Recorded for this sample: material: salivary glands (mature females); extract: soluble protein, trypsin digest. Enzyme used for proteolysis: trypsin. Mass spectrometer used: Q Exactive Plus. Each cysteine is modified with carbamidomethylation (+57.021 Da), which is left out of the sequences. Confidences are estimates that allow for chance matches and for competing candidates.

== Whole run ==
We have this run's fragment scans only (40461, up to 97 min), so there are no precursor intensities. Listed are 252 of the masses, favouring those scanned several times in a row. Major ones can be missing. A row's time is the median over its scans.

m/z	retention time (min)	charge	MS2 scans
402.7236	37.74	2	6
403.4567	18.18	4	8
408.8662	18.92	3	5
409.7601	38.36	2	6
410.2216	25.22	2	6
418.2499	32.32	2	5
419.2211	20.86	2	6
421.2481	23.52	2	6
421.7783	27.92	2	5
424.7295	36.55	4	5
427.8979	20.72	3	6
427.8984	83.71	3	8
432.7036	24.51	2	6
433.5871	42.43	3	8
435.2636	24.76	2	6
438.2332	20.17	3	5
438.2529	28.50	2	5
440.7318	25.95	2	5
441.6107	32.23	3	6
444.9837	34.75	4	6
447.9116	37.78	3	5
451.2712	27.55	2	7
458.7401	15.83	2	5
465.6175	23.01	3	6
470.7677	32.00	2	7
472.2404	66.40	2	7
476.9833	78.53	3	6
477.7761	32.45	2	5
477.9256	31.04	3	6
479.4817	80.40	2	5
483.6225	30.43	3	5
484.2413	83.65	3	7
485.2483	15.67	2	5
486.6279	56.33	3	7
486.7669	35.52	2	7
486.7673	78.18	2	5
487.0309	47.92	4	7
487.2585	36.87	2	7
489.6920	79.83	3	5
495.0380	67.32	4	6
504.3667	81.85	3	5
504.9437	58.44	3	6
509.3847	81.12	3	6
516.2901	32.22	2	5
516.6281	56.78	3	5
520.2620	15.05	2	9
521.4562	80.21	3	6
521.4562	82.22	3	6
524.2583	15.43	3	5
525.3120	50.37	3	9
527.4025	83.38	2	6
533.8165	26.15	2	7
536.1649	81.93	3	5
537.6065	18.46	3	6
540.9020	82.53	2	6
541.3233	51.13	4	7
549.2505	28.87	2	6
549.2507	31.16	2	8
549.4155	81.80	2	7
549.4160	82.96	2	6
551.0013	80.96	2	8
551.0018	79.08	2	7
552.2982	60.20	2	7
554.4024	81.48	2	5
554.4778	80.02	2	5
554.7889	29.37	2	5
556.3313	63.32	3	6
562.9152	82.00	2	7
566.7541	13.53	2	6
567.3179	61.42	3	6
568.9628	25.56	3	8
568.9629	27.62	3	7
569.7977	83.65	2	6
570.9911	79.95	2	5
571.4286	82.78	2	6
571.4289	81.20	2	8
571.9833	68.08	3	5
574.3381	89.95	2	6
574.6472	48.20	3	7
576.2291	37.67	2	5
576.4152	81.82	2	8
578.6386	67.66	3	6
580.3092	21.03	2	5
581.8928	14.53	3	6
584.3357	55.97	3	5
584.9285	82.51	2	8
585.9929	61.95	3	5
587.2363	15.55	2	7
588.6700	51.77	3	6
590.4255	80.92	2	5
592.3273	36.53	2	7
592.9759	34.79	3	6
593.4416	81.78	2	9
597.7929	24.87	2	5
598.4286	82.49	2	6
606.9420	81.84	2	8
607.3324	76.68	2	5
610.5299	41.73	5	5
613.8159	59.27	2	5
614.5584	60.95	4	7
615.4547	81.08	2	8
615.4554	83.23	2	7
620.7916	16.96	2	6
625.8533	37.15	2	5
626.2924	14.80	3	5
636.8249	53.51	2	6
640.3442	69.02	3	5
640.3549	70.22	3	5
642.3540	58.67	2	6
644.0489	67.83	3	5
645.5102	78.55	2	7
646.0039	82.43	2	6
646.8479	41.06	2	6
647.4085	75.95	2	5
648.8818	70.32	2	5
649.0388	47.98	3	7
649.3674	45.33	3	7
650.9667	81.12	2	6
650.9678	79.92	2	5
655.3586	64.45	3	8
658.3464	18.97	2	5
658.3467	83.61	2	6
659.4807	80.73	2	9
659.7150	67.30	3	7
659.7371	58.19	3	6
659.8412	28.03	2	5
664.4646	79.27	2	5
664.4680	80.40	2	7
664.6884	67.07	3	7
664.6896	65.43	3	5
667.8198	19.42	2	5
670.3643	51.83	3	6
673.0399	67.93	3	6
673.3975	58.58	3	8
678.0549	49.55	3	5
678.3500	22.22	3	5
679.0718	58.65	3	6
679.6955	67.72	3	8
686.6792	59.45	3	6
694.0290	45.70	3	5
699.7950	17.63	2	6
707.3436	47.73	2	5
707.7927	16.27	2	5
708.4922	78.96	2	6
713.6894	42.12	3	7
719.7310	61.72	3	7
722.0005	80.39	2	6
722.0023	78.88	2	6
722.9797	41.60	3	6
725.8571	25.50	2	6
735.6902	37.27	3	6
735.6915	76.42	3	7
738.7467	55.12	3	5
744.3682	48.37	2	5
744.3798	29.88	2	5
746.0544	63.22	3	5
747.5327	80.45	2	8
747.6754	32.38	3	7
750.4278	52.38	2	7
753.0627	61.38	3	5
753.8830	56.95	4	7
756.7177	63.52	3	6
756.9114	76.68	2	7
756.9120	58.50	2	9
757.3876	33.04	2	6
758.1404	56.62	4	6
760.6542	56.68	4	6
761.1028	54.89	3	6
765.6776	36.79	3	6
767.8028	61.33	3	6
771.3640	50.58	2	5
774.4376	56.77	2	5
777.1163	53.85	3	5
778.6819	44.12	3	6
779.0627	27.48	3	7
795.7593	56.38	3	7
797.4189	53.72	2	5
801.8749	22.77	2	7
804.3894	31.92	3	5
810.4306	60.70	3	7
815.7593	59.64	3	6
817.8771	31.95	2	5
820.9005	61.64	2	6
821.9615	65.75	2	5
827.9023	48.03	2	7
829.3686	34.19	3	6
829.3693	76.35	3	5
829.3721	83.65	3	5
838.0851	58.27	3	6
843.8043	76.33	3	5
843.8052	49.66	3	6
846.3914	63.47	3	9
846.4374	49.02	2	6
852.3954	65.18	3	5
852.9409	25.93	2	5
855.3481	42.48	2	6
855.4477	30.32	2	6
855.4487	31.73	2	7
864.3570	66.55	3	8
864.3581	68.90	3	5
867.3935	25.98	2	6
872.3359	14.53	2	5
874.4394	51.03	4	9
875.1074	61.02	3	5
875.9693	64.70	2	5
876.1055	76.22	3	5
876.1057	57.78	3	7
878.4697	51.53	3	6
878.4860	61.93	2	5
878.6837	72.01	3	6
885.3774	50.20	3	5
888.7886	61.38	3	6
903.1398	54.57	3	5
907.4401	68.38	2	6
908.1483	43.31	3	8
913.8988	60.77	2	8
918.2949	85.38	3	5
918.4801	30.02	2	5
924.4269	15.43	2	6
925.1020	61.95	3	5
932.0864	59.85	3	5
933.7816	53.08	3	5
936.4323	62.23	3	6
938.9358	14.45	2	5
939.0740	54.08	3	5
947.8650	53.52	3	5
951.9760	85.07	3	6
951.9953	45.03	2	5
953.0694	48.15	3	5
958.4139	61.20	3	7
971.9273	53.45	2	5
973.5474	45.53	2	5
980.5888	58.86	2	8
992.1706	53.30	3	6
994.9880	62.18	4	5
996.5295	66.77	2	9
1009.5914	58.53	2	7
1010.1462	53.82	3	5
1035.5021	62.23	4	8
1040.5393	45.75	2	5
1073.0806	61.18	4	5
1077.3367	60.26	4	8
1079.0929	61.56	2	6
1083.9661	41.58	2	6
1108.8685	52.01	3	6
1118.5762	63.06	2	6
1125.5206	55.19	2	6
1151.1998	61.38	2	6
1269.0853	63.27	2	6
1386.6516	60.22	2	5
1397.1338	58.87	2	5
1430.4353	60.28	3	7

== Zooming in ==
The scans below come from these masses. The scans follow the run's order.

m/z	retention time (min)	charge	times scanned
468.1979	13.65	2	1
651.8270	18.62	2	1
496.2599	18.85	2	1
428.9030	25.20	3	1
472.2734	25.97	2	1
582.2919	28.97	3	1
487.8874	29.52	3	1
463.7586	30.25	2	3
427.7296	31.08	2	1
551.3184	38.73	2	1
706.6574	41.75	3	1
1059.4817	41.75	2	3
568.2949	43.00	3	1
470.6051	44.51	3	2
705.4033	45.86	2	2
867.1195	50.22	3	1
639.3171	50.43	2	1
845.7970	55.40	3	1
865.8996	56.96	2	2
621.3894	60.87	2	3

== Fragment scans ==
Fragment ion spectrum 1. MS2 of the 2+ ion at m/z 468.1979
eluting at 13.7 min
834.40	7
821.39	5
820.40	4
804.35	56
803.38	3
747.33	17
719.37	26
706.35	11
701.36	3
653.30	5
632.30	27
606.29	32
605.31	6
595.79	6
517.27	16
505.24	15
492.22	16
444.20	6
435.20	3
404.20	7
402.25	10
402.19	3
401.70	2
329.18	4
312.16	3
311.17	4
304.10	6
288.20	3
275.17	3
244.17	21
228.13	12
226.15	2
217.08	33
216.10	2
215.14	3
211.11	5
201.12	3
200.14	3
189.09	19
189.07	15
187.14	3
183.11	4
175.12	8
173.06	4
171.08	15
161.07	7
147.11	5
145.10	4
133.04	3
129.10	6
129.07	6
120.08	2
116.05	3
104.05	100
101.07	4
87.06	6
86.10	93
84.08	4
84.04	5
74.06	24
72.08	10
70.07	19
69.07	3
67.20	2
Potential peptides: {"MGDN[+0.9840]DNLR": "99%"}
Interpreted peaks: imm M = 104.05, imm L/I = 86.10, y7 = 804.35, y5 = 632.30, y6 = 747.33, y4 = 517.27, b2 = 189.07, internal NL = 228.13, y3 = 402.25, y1 = 175.12, a2 = 161.07, b3 = 304.10, imm N = 87.06, internal GD = 173.06, internal NL-CO = 200.14, y2 = 288.20

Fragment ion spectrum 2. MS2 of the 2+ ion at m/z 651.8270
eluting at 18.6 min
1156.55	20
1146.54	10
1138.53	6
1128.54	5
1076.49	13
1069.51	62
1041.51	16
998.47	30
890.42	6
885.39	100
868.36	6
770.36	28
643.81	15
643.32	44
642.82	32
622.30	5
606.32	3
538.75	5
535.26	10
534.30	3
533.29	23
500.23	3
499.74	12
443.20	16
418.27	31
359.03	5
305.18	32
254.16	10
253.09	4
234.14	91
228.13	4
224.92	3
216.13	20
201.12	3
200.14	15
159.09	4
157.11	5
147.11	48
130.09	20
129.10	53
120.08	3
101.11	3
Potential peptides: no confident match

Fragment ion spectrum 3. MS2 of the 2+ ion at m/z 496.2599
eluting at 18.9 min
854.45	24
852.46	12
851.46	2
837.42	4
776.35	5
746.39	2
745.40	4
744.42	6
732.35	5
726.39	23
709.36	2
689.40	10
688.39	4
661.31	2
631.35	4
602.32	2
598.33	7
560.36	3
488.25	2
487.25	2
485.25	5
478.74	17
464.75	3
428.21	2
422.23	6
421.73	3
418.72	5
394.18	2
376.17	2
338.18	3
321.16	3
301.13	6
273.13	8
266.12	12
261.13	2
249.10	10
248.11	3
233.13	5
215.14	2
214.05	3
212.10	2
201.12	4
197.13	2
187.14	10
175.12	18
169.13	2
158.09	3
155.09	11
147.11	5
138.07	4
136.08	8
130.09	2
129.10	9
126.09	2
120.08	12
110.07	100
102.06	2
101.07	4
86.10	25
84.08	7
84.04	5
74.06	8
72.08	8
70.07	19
Potential peptides: {"HQQLFYR": "99%"}
Interpreted peaks: imm H = 110.07, imm L/I = 86.10, y6 = 854.45, y5 = 726.39, y1 = 175.12, b2 = 266.12, imm F = 120.08, b2-NH3 = 249.10, imm Y = 136.08, y4 = 598.33, y3 = 485.25, imm Q-NH3 = 84.04, y6-NH3 = 837.42, imm Q = 101.07, y2 = 338.18, b2-H2O = 248.11, y2-NH3 = 321.16, y1-NH3 = 158.09, b3 = 394.18, precursor-H2O++ = 487.25, y5-NH3 = 709.36, b3-H2O = 376.17

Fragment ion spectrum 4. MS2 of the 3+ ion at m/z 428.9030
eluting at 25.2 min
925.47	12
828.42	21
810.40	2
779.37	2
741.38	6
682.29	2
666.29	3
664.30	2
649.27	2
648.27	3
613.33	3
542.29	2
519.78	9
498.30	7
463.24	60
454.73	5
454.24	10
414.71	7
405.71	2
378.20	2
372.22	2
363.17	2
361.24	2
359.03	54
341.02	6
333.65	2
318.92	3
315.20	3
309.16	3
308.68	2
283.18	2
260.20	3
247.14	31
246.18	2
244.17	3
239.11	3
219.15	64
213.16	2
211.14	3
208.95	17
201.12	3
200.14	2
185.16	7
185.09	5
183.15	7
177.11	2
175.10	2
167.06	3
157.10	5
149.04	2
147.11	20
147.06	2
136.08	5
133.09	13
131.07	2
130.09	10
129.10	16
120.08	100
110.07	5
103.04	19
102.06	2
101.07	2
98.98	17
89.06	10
Potential peptides: {"FVLPSQDHTIK": "99%"}
Interpreted peaks: imm F = 120.08, a2 = 219.15, y8++ = 463.24, b2 = 247.14, y7 = 828.42, y1 = 147.11, y1-H2O = 129.10, y8 = 925.47, y8-H2O++ = 454.24, y1-NH3 = 130.09, y9++ = 519.78, internal LP-CO = 183.15, internal VL-CO = 185.16, y4 = 498.30, y7++ = 414.71, y6 = 741.38, imm H = 110.07, internal PS = 185.09, internal PS-CO = 157.10, y8+++ = 309.16, internal PSQDHT = 666.29, internal HT = 239.11, y2 = 260.20, y5 = 613.33, internal LP = 211.14, y3 = 361.24, y7-H2O++ = 405.71, internal VL = 213.16, imm Q = 101.07, y7-H2O = 810.40

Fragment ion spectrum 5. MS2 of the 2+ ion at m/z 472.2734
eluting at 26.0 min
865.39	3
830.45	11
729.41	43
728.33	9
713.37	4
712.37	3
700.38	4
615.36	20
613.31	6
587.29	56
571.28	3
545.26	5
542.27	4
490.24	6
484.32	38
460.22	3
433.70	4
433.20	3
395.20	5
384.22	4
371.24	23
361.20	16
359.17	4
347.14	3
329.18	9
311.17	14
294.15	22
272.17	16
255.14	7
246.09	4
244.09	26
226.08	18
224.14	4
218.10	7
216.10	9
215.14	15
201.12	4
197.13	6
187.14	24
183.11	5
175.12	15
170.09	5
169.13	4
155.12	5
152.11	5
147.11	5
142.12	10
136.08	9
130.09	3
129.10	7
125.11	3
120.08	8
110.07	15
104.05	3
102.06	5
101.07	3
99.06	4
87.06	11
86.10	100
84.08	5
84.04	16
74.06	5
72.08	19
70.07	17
Potential peptides: {"LTNMIVPR": "99%"}
Interpreted peaks: imm L/I = 86.10, y6 = 729.41, y4 = 484.32, a2 = 187.14, y3 = 371.24, y5 = 615.36, imm V = 72.08, imm P = 70.07, y2 = 272.17, b2 = 215.14, y1 = 175.12, b3-H2O = 311.17, imm N = 87.06, y7 = 830.45, internal TN = 216.10, b3 = 329.18, internal NM-CO = 218.10, y2-NH3 = 255.14, b2-H2O = 197.13, imm T = 74.06, internal NMI = 359.17, internal NM = 246.09, y6-NH3 = 712.37, imm M = 104.05, b4 = 460.22, internal TNM = 347.14

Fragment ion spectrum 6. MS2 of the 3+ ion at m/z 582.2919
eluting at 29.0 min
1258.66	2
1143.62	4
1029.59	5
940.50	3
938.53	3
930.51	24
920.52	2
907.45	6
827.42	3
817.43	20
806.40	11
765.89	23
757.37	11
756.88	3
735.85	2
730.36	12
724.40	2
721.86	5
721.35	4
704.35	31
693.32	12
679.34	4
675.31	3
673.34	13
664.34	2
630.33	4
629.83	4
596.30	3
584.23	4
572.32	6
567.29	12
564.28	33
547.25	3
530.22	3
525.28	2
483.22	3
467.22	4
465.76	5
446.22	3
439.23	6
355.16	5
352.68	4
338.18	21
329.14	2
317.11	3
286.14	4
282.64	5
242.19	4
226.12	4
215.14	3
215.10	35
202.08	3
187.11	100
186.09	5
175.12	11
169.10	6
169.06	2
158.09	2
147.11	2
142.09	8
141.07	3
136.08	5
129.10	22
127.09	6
Potential peptides: {"DVANSDNVLLHQYTR": "99%"}
Interpreted peaks: a2 = 187.11, b2 = 215.10, y5 = 704.35, y7 = 930.51, y13++ = 765.89, y6 = 817.43, y11++ = 673.34, y4 = 567.29, y12++ = 730.36, y1 = 175.12, y13-NH3++ = 757.37, y9++ = 572.32, y3 = 439.23, y12-NH3++ = 721.86, internal AN = 186.09, y8 = 1029.59, imm Y = 136.08, y7++ = 465.76, b3 = 286.14, y9 = 1143.62, b6-H2O = 584.23, y10++ isotope = 630.33, y5++ = 352.68, y10++ = 629.83, internal NS = 202.08, y13-H2O++ = 756.88, internal NSD = 317.11, y10 = 1258.66, internal DNV = 329.14, y11-H2O++ = 664.34, y1-NH3 = 158.09
Probable co-eluting peptide: LKPQEQLTLEPYER/3 at m/z 581.98, with b2 = 242.19, y3 = 467.22, y4 = 564.28, y5 = 693.32, b6 = 724.40, y6 = 806.40, y7 = 907.45, b8 = 938.53

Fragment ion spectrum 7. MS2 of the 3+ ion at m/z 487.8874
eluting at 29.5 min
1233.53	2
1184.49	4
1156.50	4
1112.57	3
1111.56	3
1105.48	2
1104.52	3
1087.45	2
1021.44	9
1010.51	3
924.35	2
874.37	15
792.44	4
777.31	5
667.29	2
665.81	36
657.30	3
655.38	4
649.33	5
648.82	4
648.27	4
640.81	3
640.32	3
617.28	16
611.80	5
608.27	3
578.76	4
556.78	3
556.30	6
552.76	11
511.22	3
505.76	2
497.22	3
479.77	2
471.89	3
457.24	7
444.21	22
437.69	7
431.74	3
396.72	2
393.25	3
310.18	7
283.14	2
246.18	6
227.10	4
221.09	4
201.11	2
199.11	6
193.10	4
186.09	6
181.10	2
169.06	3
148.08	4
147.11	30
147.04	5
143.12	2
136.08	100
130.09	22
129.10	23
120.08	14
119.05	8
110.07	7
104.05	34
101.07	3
Potential peptides: {"MPEGDRFGDFYK": "98%"}
Interpreted peaks: imm Y = 136.08, y11++ = 665.81, imm M = 104.05, y1 = 147.11, y1-H2O = 129.10, y1-NH3 = 130.09, y11+++ = 444.21, y10++ = 617.28, imm F = 120.08, y9++ = 552.76, y2 = 310.18, y3 = 457.24, internal PE-CO = 199.11, internal PE = 227.10, y10-H2O++ = 608.27, a2 = 201.11
Probable co-eluting peptide: YGQTSMHVYFVK/3 at m/z 487.24, with b2 = 221.09, y2 = 246.18, y3 = 393.25, y5 = 655.38, y6 = 792.44, y8 = 1010.51, y9 = 1111.56

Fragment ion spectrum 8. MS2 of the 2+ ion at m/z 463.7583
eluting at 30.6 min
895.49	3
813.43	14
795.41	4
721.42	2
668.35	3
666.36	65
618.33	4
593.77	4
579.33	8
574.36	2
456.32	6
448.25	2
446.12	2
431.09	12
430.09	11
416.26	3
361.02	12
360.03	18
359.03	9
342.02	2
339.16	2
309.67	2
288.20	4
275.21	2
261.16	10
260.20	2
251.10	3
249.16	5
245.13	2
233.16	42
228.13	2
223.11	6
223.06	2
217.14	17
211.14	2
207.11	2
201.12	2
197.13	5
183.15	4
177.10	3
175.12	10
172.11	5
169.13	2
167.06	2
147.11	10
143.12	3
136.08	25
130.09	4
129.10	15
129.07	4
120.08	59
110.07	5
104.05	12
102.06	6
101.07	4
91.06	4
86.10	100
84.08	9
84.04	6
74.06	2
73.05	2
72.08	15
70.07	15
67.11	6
Potential peptides: none found

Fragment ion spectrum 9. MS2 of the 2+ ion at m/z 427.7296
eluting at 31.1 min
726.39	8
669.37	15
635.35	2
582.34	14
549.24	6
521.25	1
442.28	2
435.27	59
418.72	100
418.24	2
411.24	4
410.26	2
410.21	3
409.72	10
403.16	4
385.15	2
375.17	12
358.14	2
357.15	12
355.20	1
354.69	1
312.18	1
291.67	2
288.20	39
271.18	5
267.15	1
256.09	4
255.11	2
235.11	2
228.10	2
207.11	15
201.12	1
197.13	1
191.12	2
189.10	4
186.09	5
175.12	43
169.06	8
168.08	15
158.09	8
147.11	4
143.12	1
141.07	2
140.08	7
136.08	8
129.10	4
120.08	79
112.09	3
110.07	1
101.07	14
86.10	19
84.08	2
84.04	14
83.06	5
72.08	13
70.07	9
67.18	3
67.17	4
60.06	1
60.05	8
Potential peptides: {"QGSFFLR": "99%"}
Interpreted peaks: precursor-H2O++ = 418.72, imm F = 120.08, y3 = 435.27, y1 = 175.12, y2 = 288.20, imm L/I = 86.10, internal SF-CO = 207.11, b2-H2O = 168.08, y5 = 669.37, y4 = 582.34, imm Q-NH3 = 84.04, a1 = 101.07, imm S = 60.05, y6 = 726.39, a2 = 158.09, b2-NH3 = 169.06, b5-H2O = 549.24, b2 = 186.09, y2-NH3 = 271.18, b4-NH3 = 403.16, b3-NH3 = 256.09, imm R-NH3 = 112.09, y4++ = 291.67, internal SF = 235.11, b3-H2O = 255.11, y3-NH3 = 418.24, y6-H2O++ = 354.69

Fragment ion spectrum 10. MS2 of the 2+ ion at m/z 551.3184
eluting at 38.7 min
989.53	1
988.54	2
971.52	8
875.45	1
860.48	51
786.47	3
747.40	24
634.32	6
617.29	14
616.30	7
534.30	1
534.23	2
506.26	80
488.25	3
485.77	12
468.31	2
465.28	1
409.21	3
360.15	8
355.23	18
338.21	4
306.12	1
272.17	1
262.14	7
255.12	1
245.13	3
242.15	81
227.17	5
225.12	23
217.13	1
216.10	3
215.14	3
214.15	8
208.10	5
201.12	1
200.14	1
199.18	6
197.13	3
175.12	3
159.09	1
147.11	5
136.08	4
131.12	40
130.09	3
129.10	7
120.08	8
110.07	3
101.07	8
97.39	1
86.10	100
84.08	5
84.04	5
Potential peptides: {"LQILQPFDK": "99%"}
Interpreted peaks: imm L/I = 86.10, b2 = 242.15, y4 = 506.26, y7 = 860.48, y6 = 747.40, b2-NH3 = 225.12, b3 = 355.23, y5-NH3 = 617.29, y8-H2O++ = 485.77, y8-NH3 = 971.52, imm F = 120.08, imm Q = 101.07, a2 = 214.15, internal PFD = 360.15, y2 = 262.14, y5-H2O = 616.30, y1-H2O = 129.10, internal IL-CO = 199.18, y5 = 634.32, imm K-NH3 = 84.08, internal IL = 227.17, y1 = 147.11, imm Q-NH3 = 84.04, b3-NH3 = 338.21, y3 = 409.21, y4-H2O = 488.25, y1-NH3 = 130.09, internal PF = 245.13, y8 = 988.54, b4 = 468.31, internal PF-CO = 217.13

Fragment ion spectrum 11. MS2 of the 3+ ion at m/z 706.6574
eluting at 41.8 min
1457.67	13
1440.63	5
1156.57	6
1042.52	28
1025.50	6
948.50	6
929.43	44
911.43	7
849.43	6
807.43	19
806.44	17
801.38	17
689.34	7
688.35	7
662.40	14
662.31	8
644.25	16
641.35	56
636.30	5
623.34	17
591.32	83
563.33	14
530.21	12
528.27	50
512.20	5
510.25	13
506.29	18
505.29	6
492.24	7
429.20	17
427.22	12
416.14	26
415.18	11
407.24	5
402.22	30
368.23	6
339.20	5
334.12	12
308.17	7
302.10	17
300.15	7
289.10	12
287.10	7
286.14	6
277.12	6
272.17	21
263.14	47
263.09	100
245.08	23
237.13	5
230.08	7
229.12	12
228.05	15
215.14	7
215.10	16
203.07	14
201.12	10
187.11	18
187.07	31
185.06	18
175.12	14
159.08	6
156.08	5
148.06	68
Potential peptides: {"TPSE[+14.0157]VICQINDGEIDVADE": "85%"}
Interpreted peaks: y2 = 263.09, y1 = 148.06, b6 = 641.35, b5 = 528.27, b8 = 929.43, internal GE = 187.07, b9 = 1042.52, internal NDGE = 416.14, y2-H2O = 245.08, internal DV-CO = 187.11, internal DGE = 302.10, b6-H2O = 623.34, b4 = 429.20, b7 = 801.38, internal DV = 215.10, b13 = 1457.67, b5-H2O = 510.25, internal PSE[+14.0157]V = 427.22, internal ID = 229.12, y3 = 334.12, internal CQ = 289.10, y5-H2O = 530.21, y4-H2O = 415.18, internal ID-CO = 201.12, internal NDG = 287.10, b8-H2O = 911.43, internal ND = 230.08, internal GEI = 300.15, b10 = 1156.57, b3 = 286.14, b9-NH3 = 1025.50, internal GE-CO = 159.08, b13-NH3 = 1440.63

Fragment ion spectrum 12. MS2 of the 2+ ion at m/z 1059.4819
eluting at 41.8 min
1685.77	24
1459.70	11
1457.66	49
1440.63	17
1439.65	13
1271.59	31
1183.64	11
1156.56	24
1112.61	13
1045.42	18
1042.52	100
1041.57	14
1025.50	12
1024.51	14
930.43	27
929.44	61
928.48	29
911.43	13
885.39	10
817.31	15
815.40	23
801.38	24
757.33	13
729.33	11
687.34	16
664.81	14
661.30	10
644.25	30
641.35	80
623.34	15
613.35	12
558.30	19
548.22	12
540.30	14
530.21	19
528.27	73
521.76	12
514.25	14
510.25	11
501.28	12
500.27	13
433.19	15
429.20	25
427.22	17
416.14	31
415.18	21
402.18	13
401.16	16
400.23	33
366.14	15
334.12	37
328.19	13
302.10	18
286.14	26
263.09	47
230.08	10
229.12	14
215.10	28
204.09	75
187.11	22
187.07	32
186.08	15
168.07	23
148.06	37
Same neutral mass as scan 11, at another charge and at about the same time. Shared peaks include that scan's b7, b8, b9, b10, b13, y1, y2 and y3.
Potential peptides: {"TPSE[+14.0157]VICQINDGEIDVADE": "90%"}
Interpreted peaks: b9 = 1042.52, b6 = 641.35, b5 = 528.27, b8 = 929.44, b13 = 1457.66, y2 = 263.09, y3 = 334.12, y1 = 148.06, internal GE = 187.07, b11 = 1271.59, internal NDGE = 416.14, internal DV = 215.10, b3 = 286.14, b4 = 429.20, b7 = 801.38, b10 = 1156.56, b15 = 1685.77, internal DV-CO = 187.11, y4-H2O = 415.18, y5-H2O = 530.21, internal DGE = 302.10, b13-NH3 = 1440.63, internal PSE[+14.0157]V = 427.22, internal DVAD = 401.16, y4 = 433.19, b6-H2O = 623.34, b9-H2O = 1024.51, internal ID = 229.12, internal PSE[+14.0157]VI = 540.30, b8-H2O = 911.43, internal IDV = 328.19, b13-H2O = 1439.65, a5 = 500.27, internal ICQ = 402.18, b9-NH3 = 1025.50, y5 = 548.22, a6 = 613.35, b5-H2O = 510.25, y6 = 661.30, internal ND = 230.08

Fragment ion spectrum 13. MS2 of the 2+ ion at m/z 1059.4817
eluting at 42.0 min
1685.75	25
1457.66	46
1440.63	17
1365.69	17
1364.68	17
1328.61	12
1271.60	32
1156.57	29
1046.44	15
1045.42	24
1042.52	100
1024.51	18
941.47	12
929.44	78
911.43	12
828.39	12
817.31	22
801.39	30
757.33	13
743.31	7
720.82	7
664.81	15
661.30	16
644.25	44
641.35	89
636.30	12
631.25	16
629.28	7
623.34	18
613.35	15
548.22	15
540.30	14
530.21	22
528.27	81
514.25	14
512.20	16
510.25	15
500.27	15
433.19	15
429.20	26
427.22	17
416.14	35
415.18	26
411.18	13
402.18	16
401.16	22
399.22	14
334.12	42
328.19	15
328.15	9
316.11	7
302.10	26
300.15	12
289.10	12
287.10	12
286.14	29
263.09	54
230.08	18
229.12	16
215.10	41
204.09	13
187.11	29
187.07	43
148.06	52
The same precursor as scan 12 and at about the same time. The peaks in common include scan 12's b13, b15, y1, y2, y3, y4, y5 and y6.
Potential peptides: {"TPSE[+14.0157]VICQINDGEIDVADE": "80%"}
Interpreted peaks: b9 = 1042.52, b6 = 641.35, b5 = 528.27, b8 = 929.44, y2 = 263.09, y1 = 148.06, b13 = 1457.66, internal GE = 187.07, y3 = 334.12, internal DV = 215.10, internal NDGE = 416.14, b11 = 1271.60, b7 = 801.39, b3 = 286.14, b10 = 1156.57, internal DV-CO = 187.11, y4-H2O = 415.18, b4 = 429.20, internal DGE = 302.10, b15 = 1685.75, y5-H2O = 530.21, b9-H2O = 1024.51, b6-H2O = 623.34, internal ND = 230.08, b13-NH3 = 1440.63, internal PSE[+14.0157]V = 427.22, internal ICQ = 402.18, y6 = 661.30, internal ID = 229.12, a5 = 500.27, y5 = 548.22, internal IDV = 328.19, y4 = 433.19, b5-H2O = 510.25, a6 = 613.35, internal IDVA = 399.22, internal PSE[+14.0157]VI = 540.30, b4-H2O = 411.18, b8-H2O = 911.43, b12 = 1328.61, internal GEI = 300.15, internal NDG = 287.10, internal CQ = 289.10, internal PSE[+14.0157] = 328.15, y3-H2O = 316.11

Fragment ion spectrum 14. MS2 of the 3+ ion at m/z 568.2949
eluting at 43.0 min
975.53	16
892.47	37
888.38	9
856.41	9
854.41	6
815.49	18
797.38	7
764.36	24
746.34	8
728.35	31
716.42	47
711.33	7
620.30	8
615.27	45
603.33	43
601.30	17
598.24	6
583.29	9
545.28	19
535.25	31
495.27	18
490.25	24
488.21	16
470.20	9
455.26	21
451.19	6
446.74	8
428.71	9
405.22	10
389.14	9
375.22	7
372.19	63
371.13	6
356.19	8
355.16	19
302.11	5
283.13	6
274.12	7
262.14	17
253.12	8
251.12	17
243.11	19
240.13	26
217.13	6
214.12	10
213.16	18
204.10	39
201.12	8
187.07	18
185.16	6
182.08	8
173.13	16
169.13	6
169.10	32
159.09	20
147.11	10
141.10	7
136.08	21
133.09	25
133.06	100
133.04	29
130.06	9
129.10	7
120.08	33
Potential peptides: {"KNQDEICVLLDLDK": "99%"}
Interpreted peaks: y6 = 716.42, b5 = 615.27, y5 = 603.33, b6 = 728.35, imm C(cam) = 133.04, y4 = 490.25, y7 = 815.49, y2 = 262.14, y1 = 147.11, b7 = 888.38, y3 = 375.22, y1-H2O = 129.10, b6-NH3 = 711.33, b5-NH3 = 598.24

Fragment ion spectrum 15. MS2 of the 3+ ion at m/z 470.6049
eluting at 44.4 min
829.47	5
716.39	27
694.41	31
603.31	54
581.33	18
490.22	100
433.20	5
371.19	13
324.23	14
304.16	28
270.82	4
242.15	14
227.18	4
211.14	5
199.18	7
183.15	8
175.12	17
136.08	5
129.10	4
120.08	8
Potential peptides: {"LQEPILLLGEER": "99%"}
Interpreted peaks: y4 = 490.22, y5 = 603.31, b6 = 694.41, y2 = 304.16, y6 = 716.39, b5 = 581.33, y1 = 175.12, internal PIL = 324.23, b2 = 242.15, b3 = 371.19, internal PI-CO = 183.15, internal IL-CO = 199.18, y3 = 433.20, y7 = 829.47, internal PI = 211.14, internal IL = 227.18

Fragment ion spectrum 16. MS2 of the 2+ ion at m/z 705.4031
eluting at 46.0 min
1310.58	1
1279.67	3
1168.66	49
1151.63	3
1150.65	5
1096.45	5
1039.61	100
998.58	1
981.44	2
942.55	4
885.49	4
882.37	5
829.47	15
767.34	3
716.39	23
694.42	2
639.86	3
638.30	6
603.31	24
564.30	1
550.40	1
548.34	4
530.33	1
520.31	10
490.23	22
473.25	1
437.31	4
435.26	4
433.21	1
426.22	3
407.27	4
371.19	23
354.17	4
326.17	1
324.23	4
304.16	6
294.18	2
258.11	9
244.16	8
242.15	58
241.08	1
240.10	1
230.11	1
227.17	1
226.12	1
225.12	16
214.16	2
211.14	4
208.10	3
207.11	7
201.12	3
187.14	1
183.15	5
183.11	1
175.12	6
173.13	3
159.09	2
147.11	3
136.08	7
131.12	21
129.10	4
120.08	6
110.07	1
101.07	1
The same neutral mass as scan 15, at another charge, but 2 min later. Shared peaks include that scan's b6, y1, y2, y3, y4, y5, y6 and y7.
Potential peptides: {"LQEPILLLGEER": "99%"}
Interpreted peaks: y9 = 1039.61, b2 = 242.15, y10 = 1168.66, y5 = 603.31, b3 = 371.19, y6 = 716.39, y4 = 490.23, b2-NH3 = 225.12, y7 = 829.47, y9++ = 520.31, internal QE = 258.11, y2 = 304.16, y1 = 175.12, y10-H2O = 1150.65, internal PI-CO = 183.15, internal PIL = 324.23, b3-NH3 = 354.17, internal PI = 211.14, y8 = 942.55, internal PILL = 437.31, y11-H2O++ = 639.86, y10-NH3 = 1151.63, y11-NH3 = 1279.67, a2 = 214.16, b6 = 694.42, internal QE-H2O = 240.10, internal PILLL = 550.40, b5-NH3 = 564.30, imm Q = 101.07, internal IL = 227.17, internal QE-CO = 230.11, y3 = 433.21

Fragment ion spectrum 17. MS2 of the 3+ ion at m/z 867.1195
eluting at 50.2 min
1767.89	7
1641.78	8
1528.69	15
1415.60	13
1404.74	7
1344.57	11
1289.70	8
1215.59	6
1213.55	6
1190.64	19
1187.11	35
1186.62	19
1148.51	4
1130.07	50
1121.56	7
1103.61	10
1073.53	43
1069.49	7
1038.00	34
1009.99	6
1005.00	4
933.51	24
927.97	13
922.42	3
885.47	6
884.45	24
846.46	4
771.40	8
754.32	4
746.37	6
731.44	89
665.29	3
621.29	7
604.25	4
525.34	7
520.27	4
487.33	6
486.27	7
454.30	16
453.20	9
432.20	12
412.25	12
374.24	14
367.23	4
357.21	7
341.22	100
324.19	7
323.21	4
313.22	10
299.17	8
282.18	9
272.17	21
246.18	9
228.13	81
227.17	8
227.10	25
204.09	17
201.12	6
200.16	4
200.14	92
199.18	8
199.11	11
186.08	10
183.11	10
Potential peptides: {"NLILAGYSPEHDVSGISDPFLQVK": "99%"}
Interpreted peaks: b3 = 341.22, a2 = 200.14, y6 = 731.44, b2 = 228.13, y21++ = 1130.07, y20++ = 1073.53, y22++ isotope = 1187.11, y19++ = 1038.00, internal PE = 227.10, y16++ = 884.45, y8 = 933.51, y11 = 1190.64, y22++ = 1186.62, b4 = 454.30, y3 = 374.24, y17++ = 927.97, internal PE-CO = 199.11, internal IS-H2O = 183.11, a3 = 313.22, y10 = 1103.61, y2 = 246.18, internal LI = 227.17, internal LI-CO = 199.18, y12 = 1289.70, y14++ = 771.40, y16 = 1767.89, y21-NH3++ = 1121.56, b3-NH3 = 324.19, y13 = 1404.74, b5 = 525.34, y3-NH3 = 357.21, internal PFLQ = 486.27, y4 = 487.33, internal IS = 201.12, y7 = 846.46, b3-H2O = 323.21, internal PEHDVS = 665.29

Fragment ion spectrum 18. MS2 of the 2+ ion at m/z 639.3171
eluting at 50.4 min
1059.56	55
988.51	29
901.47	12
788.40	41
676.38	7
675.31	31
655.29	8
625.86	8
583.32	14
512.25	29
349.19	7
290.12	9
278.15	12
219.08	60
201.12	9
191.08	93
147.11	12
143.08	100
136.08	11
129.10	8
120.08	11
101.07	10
Potential peptides: {"SMASLLYYAMK": "99%"}
Interpreted peaks: a2 = 191.08, b2 = 219.08, y9 = 1059.56, y6 = 788.40, y5 = 675.31, y4 = 512.25, y8 = 988.51, y1 = 147.11, y2 = 278.15, imm Y = 136.08, b3 = 290.12, internal SL = 201.12, y1-H2O = 129.10, y3 = 349.19

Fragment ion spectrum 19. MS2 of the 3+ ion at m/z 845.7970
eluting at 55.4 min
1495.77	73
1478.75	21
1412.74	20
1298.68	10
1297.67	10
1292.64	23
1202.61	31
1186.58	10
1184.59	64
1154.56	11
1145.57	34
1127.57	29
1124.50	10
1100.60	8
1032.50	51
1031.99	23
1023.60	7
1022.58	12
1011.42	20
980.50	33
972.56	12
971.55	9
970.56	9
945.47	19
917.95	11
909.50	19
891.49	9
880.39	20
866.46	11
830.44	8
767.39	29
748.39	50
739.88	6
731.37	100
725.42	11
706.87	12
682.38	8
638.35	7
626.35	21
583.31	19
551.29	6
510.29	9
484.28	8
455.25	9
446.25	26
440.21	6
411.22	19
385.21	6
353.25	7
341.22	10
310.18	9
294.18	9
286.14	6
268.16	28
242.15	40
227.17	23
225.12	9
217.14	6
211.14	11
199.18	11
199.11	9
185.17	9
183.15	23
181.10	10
Potential peptides: {"LQVGEVVTTIPTIGFNVEQVTYK": "99%"}
Interpreted peaks: y13 = 1495.77, y10 = 1184.59, y13++ = 748.39, b2 = 242.15, y8 = 980.50, y6 = 767.39, y9 = 1127.57, internal IP-CO = 183.15, b6 = 626.35, y13-NH3 = 1478.75, b9-H2O = 909.50, y3 = 411.22, b10-H2O = 1022.58, b7 = 725.42, internal IP = 211.14, y7 = 866.46, y11 isotope = 1298.68, internal PT-H2O = 181.10, b3 = 341.22, y11 = 1297.67, internal PT = 199.11, y2 = 310.18, y4 = 510.29, b2-NH3 = 225.12, y5 = 638.35, internal VGE = 286.14, y13-NH3++ = 739.88, internal VGEV = 385.21
Probable co-eluting peptide: VYCESQLMLPIGLSDVPGEAMVK/3 at m/z 846.09, with y7 = 731.37, y8 = 830.44, b7 = 880.39, y9 = 945.47, b8 = 1011.42, y10 = 1032.50, y12 = 1202.61, y14 = 1412.74

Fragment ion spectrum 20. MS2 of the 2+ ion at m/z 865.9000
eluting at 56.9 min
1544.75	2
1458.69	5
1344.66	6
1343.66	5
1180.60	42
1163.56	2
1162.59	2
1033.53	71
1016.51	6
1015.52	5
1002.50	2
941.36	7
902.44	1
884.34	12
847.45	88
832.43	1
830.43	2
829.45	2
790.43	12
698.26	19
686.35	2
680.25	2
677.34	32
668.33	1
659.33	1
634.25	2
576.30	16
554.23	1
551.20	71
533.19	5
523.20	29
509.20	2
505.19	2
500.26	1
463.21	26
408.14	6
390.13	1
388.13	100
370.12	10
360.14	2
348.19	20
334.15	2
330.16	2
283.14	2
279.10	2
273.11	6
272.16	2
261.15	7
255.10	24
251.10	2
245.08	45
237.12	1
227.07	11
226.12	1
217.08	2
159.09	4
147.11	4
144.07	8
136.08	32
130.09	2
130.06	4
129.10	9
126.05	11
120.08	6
Potential peptides: {"[+42.0106]-TEDYFWGLTLDSNK": "99%"}
Interpreted peaks: b3 = 388.13, y8 = 847.45, y9 = 1033.53, b4 = 551.20, internal ED = 245.08, y10 = 1180.60, y6 = 677.34, imm Y = 136.08, a4 = 523.20, y4 = 463.21, b2-H2O = 255.10, y3 = 348.19, b5 = 698.26, y5 = 576.30, b6 = 884.34, y7 = 790.43, internal ED-H2O = 227.07, b3-H2O = 370.12, y1-H2O = 129.10, b1 = 144.07, b7 = 941.36, y2 = 261.15, imm F = 120.08, internal EDY = 408.14, y9-NH3 = 1016.51, b2 = 273.11, y11 isotope = 1344.66, y9-H2O = 1015.52, y12 = 1458.69, y11 = 1343.66, b4-H2O = 533.19, imm W = 159.09, y1 = 147.11, internal ED-CO = 217.08, y8-NH3 = 830.43, a3 = 360.14, internal DY-CO = 251.10, y10-H2O = 1162.59, b5-H2O = 680.25, y1-NH3 = 130.09, internal FW = 334.15, internal DY = 279.10, y8-H2O = 829.45, y10-NH3 = 1163.56, internal TLD = 330.16, y6-H2O = 659.33, internal EDY-H2O = 390.13

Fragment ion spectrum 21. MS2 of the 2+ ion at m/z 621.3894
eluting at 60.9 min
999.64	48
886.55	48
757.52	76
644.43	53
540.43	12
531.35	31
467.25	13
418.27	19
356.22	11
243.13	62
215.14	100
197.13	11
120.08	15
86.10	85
Potential peptides: {"EILELLLTGLK": "99%"}
Interpreted peaks: a2 = 215.14, imm L/I = 86.10, y7 = 757.52, b2 = 243.13, y6 = 644.43, y8 = 886.55, y9 = 999.64, y5 = 531.35, y4 = 418.27, b4-H2O = 467.25, b3 = 356.22

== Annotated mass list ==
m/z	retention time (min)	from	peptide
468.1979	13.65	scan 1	MGDN[+0.9840]DNLR
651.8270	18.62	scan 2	unassigned
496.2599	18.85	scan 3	HQQLFYR
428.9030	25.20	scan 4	FVLPSQDHTIK
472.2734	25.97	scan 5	LTNMIVPR
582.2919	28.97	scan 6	DVANSDNVLLHQYTR
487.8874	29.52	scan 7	MPEGDRFGDFYK
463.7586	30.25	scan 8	unassigned
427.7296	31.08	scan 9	QGSFFLR
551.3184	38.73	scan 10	LQILQPFDK
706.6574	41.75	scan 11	TPSE[+14.0157]VICQINDGEIDVADE
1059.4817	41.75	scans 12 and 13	TPSE[+14.0157]VICQINDGEIDVADE
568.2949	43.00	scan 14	KNQDEICVLLDLDK
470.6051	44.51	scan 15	LQEPILLLGEER
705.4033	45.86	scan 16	LQEPILLLGEER
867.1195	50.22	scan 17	NLILAGYSPEHDVSGISDPFLQVK
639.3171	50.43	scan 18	SMASLLYYAMK
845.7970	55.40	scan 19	LQVGEVVTTIPTIGFNVEQVTYK
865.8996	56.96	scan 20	[+42.0106]-TEDYFWGLTLDSNK
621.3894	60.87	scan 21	EILELLLTGLK